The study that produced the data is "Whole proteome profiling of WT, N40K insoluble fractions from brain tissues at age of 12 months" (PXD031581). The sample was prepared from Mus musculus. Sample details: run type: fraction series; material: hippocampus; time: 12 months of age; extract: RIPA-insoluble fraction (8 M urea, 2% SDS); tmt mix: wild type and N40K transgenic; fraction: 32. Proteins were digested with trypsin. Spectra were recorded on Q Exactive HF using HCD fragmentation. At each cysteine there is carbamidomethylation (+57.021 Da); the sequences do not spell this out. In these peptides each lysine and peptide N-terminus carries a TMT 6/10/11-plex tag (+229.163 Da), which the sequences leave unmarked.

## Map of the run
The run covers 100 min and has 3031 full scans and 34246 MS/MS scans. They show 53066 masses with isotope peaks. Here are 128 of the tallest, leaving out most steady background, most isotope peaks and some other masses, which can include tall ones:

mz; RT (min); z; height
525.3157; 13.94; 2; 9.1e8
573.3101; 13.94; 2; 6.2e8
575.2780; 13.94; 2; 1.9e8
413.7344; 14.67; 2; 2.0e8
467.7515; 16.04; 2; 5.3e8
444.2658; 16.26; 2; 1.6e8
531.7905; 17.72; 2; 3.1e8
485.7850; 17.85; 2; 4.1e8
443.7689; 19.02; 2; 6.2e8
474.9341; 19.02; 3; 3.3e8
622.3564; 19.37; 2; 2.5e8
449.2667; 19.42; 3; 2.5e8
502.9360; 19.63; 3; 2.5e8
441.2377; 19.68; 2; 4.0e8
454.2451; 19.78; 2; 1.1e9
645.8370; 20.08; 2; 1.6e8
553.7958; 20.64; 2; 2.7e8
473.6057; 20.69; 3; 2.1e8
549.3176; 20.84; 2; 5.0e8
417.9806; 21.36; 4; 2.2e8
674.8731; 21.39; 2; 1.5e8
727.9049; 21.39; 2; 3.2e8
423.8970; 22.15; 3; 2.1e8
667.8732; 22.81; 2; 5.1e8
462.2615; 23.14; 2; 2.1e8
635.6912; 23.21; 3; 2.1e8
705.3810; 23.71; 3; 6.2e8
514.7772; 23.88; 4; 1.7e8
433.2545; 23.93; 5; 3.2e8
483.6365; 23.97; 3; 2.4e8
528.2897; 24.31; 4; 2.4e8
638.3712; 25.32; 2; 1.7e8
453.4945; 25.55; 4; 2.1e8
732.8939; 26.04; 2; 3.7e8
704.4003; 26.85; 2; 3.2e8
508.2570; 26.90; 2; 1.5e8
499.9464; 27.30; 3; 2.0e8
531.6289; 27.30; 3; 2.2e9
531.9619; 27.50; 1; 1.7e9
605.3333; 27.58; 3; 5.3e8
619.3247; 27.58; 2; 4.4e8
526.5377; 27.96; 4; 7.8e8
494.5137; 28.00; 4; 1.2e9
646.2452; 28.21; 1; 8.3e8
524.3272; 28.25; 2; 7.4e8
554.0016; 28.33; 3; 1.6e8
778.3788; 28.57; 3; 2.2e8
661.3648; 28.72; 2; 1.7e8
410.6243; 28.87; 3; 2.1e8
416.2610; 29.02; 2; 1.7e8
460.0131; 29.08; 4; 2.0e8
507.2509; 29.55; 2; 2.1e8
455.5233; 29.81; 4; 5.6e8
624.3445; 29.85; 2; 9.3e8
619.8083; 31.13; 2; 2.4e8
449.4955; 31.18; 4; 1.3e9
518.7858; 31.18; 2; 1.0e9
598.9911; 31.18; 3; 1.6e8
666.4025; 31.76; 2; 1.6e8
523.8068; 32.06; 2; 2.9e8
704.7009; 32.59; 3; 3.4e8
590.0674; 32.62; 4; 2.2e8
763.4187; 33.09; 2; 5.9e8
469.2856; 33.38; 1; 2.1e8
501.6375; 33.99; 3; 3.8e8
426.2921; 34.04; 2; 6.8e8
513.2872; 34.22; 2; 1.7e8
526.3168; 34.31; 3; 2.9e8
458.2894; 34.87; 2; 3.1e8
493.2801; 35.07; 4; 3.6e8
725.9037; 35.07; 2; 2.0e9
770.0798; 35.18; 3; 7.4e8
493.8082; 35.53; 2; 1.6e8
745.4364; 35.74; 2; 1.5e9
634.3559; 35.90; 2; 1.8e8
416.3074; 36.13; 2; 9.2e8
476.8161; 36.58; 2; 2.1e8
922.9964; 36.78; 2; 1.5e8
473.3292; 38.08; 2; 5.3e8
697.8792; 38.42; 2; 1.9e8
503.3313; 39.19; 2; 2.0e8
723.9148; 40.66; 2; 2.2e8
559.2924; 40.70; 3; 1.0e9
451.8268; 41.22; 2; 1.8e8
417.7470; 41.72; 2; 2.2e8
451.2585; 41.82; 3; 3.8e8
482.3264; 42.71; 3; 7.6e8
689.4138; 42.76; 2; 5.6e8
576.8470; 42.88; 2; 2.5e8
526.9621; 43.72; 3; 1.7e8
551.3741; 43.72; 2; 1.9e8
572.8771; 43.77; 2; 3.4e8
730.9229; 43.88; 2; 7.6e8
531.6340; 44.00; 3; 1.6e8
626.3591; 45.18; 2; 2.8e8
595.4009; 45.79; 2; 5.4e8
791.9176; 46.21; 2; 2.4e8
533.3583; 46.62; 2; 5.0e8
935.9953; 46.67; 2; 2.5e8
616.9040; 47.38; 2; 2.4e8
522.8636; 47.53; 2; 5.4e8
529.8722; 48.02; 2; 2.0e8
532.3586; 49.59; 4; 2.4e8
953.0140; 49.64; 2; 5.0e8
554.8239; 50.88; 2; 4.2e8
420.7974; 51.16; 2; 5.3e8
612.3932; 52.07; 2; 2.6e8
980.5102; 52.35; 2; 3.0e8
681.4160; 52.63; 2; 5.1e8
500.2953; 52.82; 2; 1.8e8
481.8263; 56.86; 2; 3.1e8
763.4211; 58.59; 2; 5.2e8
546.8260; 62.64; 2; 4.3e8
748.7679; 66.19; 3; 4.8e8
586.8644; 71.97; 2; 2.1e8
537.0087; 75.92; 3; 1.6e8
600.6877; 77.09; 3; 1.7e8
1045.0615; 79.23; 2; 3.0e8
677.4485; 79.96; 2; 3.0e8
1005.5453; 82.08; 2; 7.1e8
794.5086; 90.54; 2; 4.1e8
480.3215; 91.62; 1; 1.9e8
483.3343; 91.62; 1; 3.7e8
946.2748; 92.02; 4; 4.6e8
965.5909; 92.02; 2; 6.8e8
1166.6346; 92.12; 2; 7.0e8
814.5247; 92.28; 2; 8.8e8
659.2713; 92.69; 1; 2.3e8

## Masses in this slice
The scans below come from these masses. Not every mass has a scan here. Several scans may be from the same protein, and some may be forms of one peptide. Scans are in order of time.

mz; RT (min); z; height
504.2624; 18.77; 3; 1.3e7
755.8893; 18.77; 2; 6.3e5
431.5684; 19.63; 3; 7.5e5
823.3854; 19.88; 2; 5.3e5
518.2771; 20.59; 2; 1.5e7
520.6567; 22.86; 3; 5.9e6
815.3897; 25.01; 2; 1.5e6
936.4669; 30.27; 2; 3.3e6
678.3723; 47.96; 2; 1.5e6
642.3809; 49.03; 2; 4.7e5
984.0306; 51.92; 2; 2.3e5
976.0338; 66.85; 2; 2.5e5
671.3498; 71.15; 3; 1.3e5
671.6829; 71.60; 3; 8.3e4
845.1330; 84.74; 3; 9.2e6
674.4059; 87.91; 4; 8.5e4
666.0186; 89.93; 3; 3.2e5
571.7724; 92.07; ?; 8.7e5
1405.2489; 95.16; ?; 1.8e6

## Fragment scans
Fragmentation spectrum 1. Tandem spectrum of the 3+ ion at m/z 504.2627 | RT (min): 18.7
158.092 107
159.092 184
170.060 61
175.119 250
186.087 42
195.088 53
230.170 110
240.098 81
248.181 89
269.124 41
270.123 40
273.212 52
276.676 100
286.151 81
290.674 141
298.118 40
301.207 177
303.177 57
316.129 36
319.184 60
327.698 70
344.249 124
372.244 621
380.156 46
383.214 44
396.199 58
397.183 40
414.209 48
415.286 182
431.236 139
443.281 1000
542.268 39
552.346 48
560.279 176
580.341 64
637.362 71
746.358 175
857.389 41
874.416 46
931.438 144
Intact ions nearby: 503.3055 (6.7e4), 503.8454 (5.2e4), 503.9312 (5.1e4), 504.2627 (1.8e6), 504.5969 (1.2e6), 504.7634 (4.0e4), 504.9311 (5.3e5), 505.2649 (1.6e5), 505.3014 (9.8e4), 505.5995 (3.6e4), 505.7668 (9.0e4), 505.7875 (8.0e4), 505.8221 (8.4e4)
Suggested sequence: AAAHGQWEQQR, probability 99%
Fragment annotation: 158.092 y1-NH3, 159.092 imm W, 175.119 y1, 186.087 internal GQ, 195.088 internal HG, 230.170 intact tag, 273.212 a1, 286.151 y2-NH3, 290.674 b4²⁺, 298.118 internal WE-H2O, 301.207 b1, 303.177 y2, 316.129 internal WE, 319.184 b5²⁺, 344.249 a2, 372.244 b2, 383.214 b6²⁺, 414.209 y3-NH3, 415.286 a3, 431.236 y3, 443.281 b3, 542.268 y4-H2O, 552.346 a4, 560.279 y4, 580.341 b4, 637.362 b5, 746.358 y5, 857.389 y6-NH3, 874.416 y6, 931.438 y7

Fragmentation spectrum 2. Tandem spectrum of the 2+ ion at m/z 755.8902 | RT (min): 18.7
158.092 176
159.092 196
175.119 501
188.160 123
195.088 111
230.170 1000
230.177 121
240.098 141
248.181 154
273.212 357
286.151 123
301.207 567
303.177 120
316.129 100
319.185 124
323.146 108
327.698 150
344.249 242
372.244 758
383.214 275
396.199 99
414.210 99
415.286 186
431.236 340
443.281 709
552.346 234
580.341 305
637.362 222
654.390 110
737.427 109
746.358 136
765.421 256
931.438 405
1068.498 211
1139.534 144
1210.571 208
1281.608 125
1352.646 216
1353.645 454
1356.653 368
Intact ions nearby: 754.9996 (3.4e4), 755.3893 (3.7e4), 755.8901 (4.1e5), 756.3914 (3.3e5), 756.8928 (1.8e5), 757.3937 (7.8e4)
The same neutral mass as scan 1, at another charge and at about the same time. Recurring here: scan 1's b5, b5²⁺, b6²⁺, y1, y2, y3, y5 and y7.
Suggested sequence: AAAHGQWEQQR, probability 99%
Fragment annotation: 158.092 y1-NH3, 159.092 imm W, 175.119 y1, 195.088 internal HG, 230.170 intact tag, 273.212 a1, 286.151 y2-NH3, 301.207 b1, 303.177 y2, 316.129 internal WE, 319.185 b5²⁺, 323.146 internal HGQ, 344.249 a2, 372.244 b2, 383.214 b6²⁺, 414.210 y3-NH3, 415.286 a3, 431.236 y3, 443.281 b3, 552.346 a4, 580.341 b4, 637.362 b5, 737.427 a6, 746.358 y5, 765.421 b6, 931.438 y7, 1068.498 y8, 1139.534 y9, 1210.571 y10

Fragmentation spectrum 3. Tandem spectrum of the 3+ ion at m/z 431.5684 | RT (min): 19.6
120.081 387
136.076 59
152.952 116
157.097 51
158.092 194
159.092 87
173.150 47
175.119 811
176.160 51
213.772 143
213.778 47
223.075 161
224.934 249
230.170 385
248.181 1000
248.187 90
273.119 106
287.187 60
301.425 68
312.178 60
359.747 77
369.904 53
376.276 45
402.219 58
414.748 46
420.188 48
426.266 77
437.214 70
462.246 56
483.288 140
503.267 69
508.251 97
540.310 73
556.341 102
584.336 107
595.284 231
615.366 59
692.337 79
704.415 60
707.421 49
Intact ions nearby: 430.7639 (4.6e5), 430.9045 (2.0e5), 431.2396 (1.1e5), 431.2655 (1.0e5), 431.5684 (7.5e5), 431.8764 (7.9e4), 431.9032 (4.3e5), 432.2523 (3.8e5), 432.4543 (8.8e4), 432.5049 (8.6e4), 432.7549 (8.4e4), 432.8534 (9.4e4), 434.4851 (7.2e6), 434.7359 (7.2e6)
Suggested sequence: RGGTPSAFDR, probability 99%
Fragment annotation: 120.081 imm F, 158.092 y1-NH3, 175.119 y1, 230.170 intact tag, 273.119 y2-NH3, 420.188 y3-NH3, 426.266 b2-NH3, 437.214 y3, 483.288 b3-NH3, 508.251 y4, 584.336 b4-NH3, 595.284 y5, 692.337 y6

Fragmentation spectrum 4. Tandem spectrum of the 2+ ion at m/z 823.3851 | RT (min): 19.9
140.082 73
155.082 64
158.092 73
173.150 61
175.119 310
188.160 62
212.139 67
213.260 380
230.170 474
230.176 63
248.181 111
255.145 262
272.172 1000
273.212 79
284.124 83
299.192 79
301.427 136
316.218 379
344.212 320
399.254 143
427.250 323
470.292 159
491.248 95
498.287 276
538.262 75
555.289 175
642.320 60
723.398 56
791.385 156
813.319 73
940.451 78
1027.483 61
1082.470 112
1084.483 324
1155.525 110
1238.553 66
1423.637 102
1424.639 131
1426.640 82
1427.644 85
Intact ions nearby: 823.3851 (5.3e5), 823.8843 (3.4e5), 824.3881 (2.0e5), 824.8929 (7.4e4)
Suggested sequence: NM(+15.99)APGAGCSPGEPR, probability 99%
Fragment annotation: 155.082 internal PG, 158.092 y1-NH3, 175.119 y1, 230.170 intact tag, 255.145 y2-NH3, 272.172 y2, 284.124 internal PGE, 316.218 a1, 344.212 b1, 427.250 b2-CH4SO, 491.248 b2, 498.287 b3-CH4SO, 538.262 y5-NH3, 555.289 y5, 642.320 y6, 723.398 b6-CH4SO, 791.385 parent-CH4SO²⁺, 940.451 b8-CH4SO, 1027.483 b9-CH4SO, 1084.483 y11, 1155.525 y12, 1238.553 y13-CH4SO

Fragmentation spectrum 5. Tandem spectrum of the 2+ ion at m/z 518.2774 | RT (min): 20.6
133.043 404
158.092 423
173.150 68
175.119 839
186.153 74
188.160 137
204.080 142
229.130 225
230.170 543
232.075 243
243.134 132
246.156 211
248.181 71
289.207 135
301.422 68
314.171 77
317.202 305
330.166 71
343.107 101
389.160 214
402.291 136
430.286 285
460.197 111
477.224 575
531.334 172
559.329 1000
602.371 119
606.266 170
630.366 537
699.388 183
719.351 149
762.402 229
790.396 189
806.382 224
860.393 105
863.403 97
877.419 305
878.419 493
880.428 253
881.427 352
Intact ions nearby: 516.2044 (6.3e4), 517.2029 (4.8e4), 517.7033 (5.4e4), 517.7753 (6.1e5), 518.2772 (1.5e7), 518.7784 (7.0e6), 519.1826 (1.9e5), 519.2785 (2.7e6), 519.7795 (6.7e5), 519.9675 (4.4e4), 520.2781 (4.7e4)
Suggested sequence: SLEACAR, probability 99%
Fragment annotation: 133.043 imm C(cam), 158.092 y1-NH3, 175.119 y1, 204.080 internal AC-CO, 229.130 y2-NH3, 230.170 intact tag, 232.075 internal AC, 243.134 internal LE, 246.156 y2, 289.207 a1, 314.171 internal LEA, 317.202 b1, 389.160 y3-NH3, 402.291 a2, 430.286 b2, 460.197 y4-NH3, 477.224 y4, 531.334 a3, 559.329 b3, 602.371 a4, 606.266 y5, 630.366 b4, 719.351 y6, 762.402 a5, 790.396 b5

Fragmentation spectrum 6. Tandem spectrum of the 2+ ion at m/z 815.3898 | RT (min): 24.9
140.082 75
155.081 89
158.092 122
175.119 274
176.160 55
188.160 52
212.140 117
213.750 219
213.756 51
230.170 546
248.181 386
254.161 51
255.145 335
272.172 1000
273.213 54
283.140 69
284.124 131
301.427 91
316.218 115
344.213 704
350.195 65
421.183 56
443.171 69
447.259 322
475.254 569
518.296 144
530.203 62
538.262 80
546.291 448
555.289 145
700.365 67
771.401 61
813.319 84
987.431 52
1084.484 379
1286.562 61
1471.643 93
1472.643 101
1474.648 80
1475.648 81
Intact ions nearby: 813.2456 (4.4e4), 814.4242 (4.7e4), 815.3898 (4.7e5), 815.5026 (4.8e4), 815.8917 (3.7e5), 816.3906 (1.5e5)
Compared with scan 4, this peptide measures about 15.99 Da lighter. The peaks in common include scan 4's b1, y1, y2, y5 and y11. Moved by the same mass: that scan's b2 to 475.254.
Suggested sequence: NMAPGAGCSPGEPR, probability 99%
Fragment annotation: 155.081 internal PG, 158.092 y1-NH3, 175.119 y1, 230.170 intact tag, 254.161 y2-H2O, 255.145 y2-NH3, 272.172 y2, 283.140 internal PGAG, 284.124 internal PGE, 316.218 a1, 344.213 b1, 421.183 y8-H2O²⁺, 443.171 internal PGAGC, 447.259 a2, 475.254 b2, 518.296 a3, 530.203 internal PGAGCS, 538.262 y5-NH3, 546.291 b3, 555.289 y5, 700.365 b5, 771.401 b6, 987.431 y10, 1084.484 y11, 1286.562 y13

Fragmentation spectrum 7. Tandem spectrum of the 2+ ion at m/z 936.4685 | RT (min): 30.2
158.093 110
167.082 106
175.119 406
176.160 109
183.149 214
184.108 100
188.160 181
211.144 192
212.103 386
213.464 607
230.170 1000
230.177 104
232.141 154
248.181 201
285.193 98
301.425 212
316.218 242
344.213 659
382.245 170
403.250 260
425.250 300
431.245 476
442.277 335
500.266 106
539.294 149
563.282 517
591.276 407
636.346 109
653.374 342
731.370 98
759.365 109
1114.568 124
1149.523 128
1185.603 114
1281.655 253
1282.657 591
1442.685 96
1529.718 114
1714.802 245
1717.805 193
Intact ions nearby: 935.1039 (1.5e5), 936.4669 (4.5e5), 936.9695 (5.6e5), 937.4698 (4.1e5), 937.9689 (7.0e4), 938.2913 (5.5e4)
Suggested sequence: NSCPAGSASSAPNPLGR, probability 99%
Fragment annotation: 158.093 y1-NH3, 175.119 y1, 183.149 internal PL-CO, 184.108 internal PN-CO, 211.144 internal PL, 212.103 internal PN, 230.170 intact tag, 232.141 y2, 316.218 a1, 344.213 b1, 403.250 a2, 425.250 y4-NH3, 431.245 b2, 442.277 y4, 539.294 y5-NH3, 563.282 a3, 591.276 b3, 636.346 y6-NH3, 653.374 y6, 731.370 a5, 759.365 b5, 1281.655 y14

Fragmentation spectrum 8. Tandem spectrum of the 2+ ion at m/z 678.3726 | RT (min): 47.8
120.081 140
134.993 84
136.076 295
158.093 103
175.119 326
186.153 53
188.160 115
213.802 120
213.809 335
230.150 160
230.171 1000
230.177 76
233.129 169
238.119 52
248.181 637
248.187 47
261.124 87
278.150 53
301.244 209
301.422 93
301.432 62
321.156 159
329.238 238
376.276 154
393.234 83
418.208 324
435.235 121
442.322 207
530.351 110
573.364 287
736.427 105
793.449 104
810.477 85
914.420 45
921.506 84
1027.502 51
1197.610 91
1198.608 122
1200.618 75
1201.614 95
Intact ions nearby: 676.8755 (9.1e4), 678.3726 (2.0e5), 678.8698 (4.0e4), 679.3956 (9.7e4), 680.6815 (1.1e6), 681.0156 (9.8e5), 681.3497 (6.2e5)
Suggested sequence: VLMYGQPYR, probability 99%
Fragment annotation: 136.076 imm Y, 158.093 y1-NH3, 175.119 y1, 230.171 intact tag, 301.244 a1, 321.156 y2-NH3, 329.238 b1, 418.208 y3-NH3, 435.235 y3, 442.322 b2, 573.364 b3, 736.427 b4, 793.449 b5, 914.420 y7, 921.506 b6, 1027.502 y8

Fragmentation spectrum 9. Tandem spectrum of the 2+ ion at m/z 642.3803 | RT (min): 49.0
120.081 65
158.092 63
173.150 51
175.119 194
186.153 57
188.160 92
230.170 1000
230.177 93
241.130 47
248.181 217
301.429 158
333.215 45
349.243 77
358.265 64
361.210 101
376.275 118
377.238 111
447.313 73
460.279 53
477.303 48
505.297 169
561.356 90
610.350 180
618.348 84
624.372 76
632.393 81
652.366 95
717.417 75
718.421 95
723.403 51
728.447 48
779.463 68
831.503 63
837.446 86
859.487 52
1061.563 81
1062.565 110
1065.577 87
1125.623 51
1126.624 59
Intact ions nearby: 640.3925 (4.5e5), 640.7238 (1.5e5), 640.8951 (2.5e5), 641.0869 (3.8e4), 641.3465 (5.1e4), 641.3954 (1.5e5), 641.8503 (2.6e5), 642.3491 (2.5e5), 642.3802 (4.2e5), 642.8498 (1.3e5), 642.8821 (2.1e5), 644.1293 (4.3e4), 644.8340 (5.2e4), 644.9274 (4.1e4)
Suggested sequence: FQFANAK, probability 99%
Fragment annotation: 120.081 imm F, 230.170 intact tag, 349.243 a1, 358.265 y1-H2O, 376.275 y1, 377.238 b1, 447.313 y2, 477.303 a2, 505.297 b2, 561.356 y3, 624.372 a3, 632.393 y4, 652.366 b3, 723.403 b4, 779.463 y5, 837.446 b5

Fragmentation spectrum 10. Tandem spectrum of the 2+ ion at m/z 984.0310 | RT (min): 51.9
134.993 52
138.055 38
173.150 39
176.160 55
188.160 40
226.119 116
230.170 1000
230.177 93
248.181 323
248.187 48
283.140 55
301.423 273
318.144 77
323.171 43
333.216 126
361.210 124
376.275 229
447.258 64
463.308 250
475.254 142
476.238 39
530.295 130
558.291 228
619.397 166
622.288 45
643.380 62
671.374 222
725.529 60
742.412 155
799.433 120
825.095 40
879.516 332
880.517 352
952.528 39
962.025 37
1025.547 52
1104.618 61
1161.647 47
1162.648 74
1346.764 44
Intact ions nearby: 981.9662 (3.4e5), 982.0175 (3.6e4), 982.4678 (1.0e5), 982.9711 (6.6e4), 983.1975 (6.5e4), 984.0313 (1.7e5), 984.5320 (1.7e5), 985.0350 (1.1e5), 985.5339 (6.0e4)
Suggested sequence: MNM(+15.99)LAGPQPYGVSK, probability 99%
Fragment annotation: 226.119 internal AGP, 230.170 intact tag, 283.140 internal GPQ, 318.144 internal PYG, 323.171 internal PQP, 333.216 a1, 361.210 b1, 376.275 y1, 447.258 a2, 463.308 y2, 475.254 b2, 558.291 b3-CH4SO, 619.397 y4, 622.288 b3, 671.374 b4-CH4SO, 742.412 b5-CH4SO, 799.433 b6-CH4SO, 879.516 y6, 880.517 y6 isotope, 1104.618 y8, 1161.647 y9

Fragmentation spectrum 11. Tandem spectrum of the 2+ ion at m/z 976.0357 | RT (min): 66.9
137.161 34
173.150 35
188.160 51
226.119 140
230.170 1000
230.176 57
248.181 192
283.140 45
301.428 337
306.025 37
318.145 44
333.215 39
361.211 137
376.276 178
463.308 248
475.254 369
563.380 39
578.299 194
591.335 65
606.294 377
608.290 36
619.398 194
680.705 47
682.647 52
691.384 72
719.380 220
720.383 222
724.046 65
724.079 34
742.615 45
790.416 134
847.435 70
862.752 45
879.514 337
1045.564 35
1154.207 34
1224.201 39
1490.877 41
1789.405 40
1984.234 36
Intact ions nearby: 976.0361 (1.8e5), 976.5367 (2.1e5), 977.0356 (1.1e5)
Relative to scan 10, the neutral mass is about 15.99 Da lighter. Recurring here: scan 10's b1, b2, y1, y2, y4 and y6. Shifted by that mass: that scan's b3 to 606.294.
Suggested sequence: MNMLAGPQPYGVSK, probability 99%
Fragment annotation: 226.119 internal PQ, 230.170 intact tag, 283.140 internal GPQ, 318.145 internal PYG, 333.215 a1, 361.211 b1, 376.276 y1, 463.308 y2, 475.254 b2, 578.299 a3, 606.294 b3, 619.398 y4, 691.384 a4, 719.380 b4, 790.416 b5, 847.435 b6, 879.514 y6

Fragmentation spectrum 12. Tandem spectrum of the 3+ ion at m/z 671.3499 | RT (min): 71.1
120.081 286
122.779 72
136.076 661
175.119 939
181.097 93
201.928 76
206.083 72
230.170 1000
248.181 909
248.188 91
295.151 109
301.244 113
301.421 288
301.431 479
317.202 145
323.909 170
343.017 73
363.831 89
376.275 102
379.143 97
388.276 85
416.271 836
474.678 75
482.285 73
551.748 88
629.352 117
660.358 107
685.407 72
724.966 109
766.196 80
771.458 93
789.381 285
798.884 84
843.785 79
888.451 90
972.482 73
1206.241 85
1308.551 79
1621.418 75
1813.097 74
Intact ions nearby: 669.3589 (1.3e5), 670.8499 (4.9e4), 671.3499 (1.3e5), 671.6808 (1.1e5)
Suggested sequence: SVPM(+15.99)STYLVCFAVHR, probability 99%
Fragment annotation: 120.081 imm F, 136.076 imm Y, 175.119 y1, 230.170 intact tag, 295.151 y2-NH3, 317.202 b1, 379.143 internal CFA, 388.276 a2, 416.271 b2, 482.285 y4, 629.352 y5, 660.358 b4, 789.381 y6, 798.884 y13²⁺, 888.451 y7

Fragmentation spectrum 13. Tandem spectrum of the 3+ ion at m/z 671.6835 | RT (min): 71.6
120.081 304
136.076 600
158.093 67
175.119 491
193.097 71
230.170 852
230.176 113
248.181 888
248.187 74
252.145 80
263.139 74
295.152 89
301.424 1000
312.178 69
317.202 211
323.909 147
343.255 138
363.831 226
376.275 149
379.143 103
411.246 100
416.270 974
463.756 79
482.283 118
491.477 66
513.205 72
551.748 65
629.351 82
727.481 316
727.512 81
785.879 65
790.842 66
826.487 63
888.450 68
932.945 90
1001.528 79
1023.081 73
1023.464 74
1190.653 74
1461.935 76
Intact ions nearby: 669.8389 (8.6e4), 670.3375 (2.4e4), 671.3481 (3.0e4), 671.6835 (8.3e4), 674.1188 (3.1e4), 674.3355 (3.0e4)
Suggested sequence: SVPM(+15.99)STYLVCFAVHR via the M+1 peak, probability 80%; alternatively SVP(+15.99)MSTYLVCFAVHR via the M+1 peak, probability 20%
Fragment annotation under the best match: 120.081 imm F, 136.076 imm Y, 158.093 y1-NH3, 175.119 y1, 230.170 intact tag, 295.152 y2-NH3, 312.178 y2, 317.202 b1, 379.143 internal CFA, 411.246 y3, 416.270 b2, 482.283 y4, 629.351 y5, 888.450 y7, 1001.528 y8

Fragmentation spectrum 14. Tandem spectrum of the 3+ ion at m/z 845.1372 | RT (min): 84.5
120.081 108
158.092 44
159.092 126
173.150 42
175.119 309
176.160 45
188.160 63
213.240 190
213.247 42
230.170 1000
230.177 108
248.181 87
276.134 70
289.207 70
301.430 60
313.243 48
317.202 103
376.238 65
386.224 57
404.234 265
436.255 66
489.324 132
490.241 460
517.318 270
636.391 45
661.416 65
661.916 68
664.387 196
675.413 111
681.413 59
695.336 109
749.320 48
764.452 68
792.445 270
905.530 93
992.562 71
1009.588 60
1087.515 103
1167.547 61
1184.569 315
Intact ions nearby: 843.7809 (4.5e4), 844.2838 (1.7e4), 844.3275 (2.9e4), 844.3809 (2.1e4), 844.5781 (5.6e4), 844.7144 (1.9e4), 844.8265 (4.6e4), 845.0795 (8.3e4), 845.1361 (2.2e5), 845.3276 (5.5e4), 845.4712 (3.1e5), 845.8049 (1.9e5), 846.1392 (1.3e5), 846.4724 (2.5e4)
Suggested sequence: SSIFQISKPPLQSGDWER, probability 99%
Fragment annotation: 120.081 imm F, 158.092 y1-NH3, 159.092 imm W, 175.119 y1, 230.170 intact tag, 276.134 internal FQ, 289.207 a1, 317.202 b1, 376.238 a2, 386.224 b2-H2O, 404.234 b2, 436.255 internal PPLQ, 489.324 a3, 490.241 y3, 517.318 b3, 636.391 a4, 664.387 b4, 675.413 b8²⁺, 749.320 y6, 764.452 a5, 792.445 b5, 905.530 b6, 992.562 b7, 1087.515 y9, 1167.547 y10-NH3, 1184.569 y10

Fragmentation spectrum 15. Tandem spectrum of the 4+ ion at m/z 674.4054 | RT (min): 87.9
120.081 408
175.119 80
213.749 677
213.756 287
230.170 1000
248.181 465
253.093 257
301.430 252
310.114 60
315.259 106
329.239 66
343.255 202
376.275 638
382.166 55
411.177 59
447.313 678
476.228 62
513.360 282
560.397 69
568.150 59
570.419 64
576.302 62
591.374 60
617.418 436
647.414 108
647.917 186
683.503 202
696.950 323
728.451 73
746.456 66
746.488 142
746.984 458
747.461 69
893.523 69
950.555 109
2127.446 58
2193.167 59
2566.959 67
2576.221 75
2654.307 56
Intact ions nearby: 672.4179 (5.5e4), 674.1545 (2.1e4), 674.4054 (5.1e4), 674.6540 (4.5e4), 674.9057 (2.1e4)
Suggested sequence: IGLIQGNRVLVVHDGFEGLAK via the M+1 peak, probability 99%
Fragment annotation: 120.081 imm F, 230.170 intact tag, 253.093 internal HD, 310.114 internal HDG, 315.259 a1, 343.255 b1, 376.275 y1, 447.313 y2, 513.360 b3, 560.397 y3, 617.418 y4, 647.414 b10²⁺, 647.917 b10²⁺ isotope, 696.950 b11²⁺, 728.451 y5-H2O, 746.456 y5, 746.488 b12²⁺, 746.984 b12²⁺ isotope, 747.461 y5 isotope, 893.523 y6, 950.555 y7

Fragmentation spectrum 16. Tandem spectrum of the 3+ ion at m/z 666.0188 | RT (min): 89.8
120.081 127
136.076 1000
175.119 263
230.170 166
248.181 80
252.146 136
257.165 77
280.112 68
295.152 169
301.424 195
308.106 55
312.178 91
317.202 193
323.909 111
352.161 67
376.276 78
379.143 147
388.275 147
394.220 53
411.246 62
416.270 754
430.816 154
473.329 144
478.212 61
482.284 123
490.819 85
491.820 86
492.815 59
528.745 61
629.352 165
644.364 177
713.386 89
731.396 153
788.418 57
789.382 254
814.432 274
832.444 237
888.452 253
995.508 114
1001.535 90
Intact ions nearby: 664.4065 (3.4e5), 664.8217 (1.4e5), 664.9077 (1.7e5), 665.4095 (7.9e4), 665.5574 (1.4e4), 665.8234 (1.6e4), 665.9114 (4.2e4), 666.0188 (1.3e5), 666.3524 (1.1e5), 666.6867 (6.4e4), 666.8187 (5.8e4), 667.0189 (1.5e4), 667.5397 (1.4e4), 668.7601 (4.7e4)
Compared with scan 12, the neutral mass is about 15.99 Da lighter. The peaks in common include scan 12's b1, b2, y1, y4, y5, y6 and y7. Moved by the same mass: that scan's b4 to 644.364.
Suggested sequence: SVPMSTYLVCFAVHR, probability 99%
Fragment annotation: 120.081 imm F, 136.076 imm Y, 175.119 y1, 230.170 intact tag, 280.112 internal CF-CO, 295.152 y2-NH3, 308.106 internal CF, 312.178 y2, 317.202 b1, 379.143 internal CFA, 388.275 a2, 394.220 y3-NH3, 411.246 y3, 416.270 b2, 478.212 internal VCFA, 482.284 y4, 629.352 y5, 644.364 b4, 713.386 b5-H2O, 731.396 b5, 789.382 y6, 814.432 b6-H2O, 832.444 b6, 888.452 y7, 995.508 b7, 1001.535 y8

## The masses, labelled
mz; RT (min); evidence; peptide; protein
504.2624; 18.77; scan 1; AAAHGQWEQQR; Ccdc177
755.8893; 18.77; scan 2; AAAHGQWEQQR; Ccdc177
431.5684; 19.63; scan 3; RGGTPSAFDR; Pfkm (or a close relative)
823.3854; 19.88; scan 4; NM(+15.99)APGAGCSPGEPR; Tnks1bp1
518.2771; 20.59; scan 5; SLEACAR; Ccdc177
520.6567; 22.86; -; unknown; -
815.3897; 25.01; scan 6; NMAPGAGCSPGEPR; Tnks1bp1
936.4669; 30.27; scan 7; NSCPAGSASSAPNPLGR; Ccdc177
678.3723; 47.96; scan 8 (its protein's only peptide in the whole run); VLMYGQPYR; Bscl2 (rests on one peptide)
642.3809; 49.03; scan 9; FQFANAK; Enpep
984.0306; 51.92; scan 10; MNM(+15.99)LAGPQPYGVSK; Tnks1bp1
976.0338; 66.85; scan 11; MNMLAGPQPYGVSK; Tnks1bp1
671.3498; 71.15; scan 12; SVPM(+15.99)STYLVCFAVHR; Enpep
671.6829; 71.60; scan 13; SVPM(+15.99)STYLVCFAVHR via the M+1 peak (site uncertain); Enpep
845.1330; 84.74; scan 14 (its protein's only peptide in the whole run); SSIFQISKPPLQSGDWER; Rgs7bp (rests on one peptide)
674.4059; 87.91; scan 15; IGLIQGNRVLVVHDGFEGLAK via the M+1 peak; Pfkm
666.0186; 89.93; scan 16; SVPMSTYLVCFAVHR; Enpep
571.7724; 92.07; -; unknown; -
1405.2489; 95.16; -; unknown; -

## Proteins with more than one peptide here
- Scans 1, 2, 5 and 7: 3 peptides of Coiled-coil domain-containing protein 177 (Ccdc177, Q3UHB8). These scans cover residues 93-99, 272-288 and 359-369 of its 706 residues.
- Scans 3 and 15: 2 peptides of ATP-dependent 6-phosphofructokinase, muscle type (Pfkm, P47857). These scans cover residues 301-310 and 425-445 of its 780 residues. 1 of the peptides could also come from a close relative.
- Scans 4, 6, 10 and 11: 2 peptides of 182 kDa tankyrase-1-binding protein (Tnks1bp1, P58871). These scans cover residues 81-94 and 1282-1295 of its 1720 residues.
- Scans 9, 12, 13 and 16: 2 peptides of Glutamyl aminopeptidase (Enpep, P16406). These scans cover residues 271-285 and 501-507 of its 945 residues.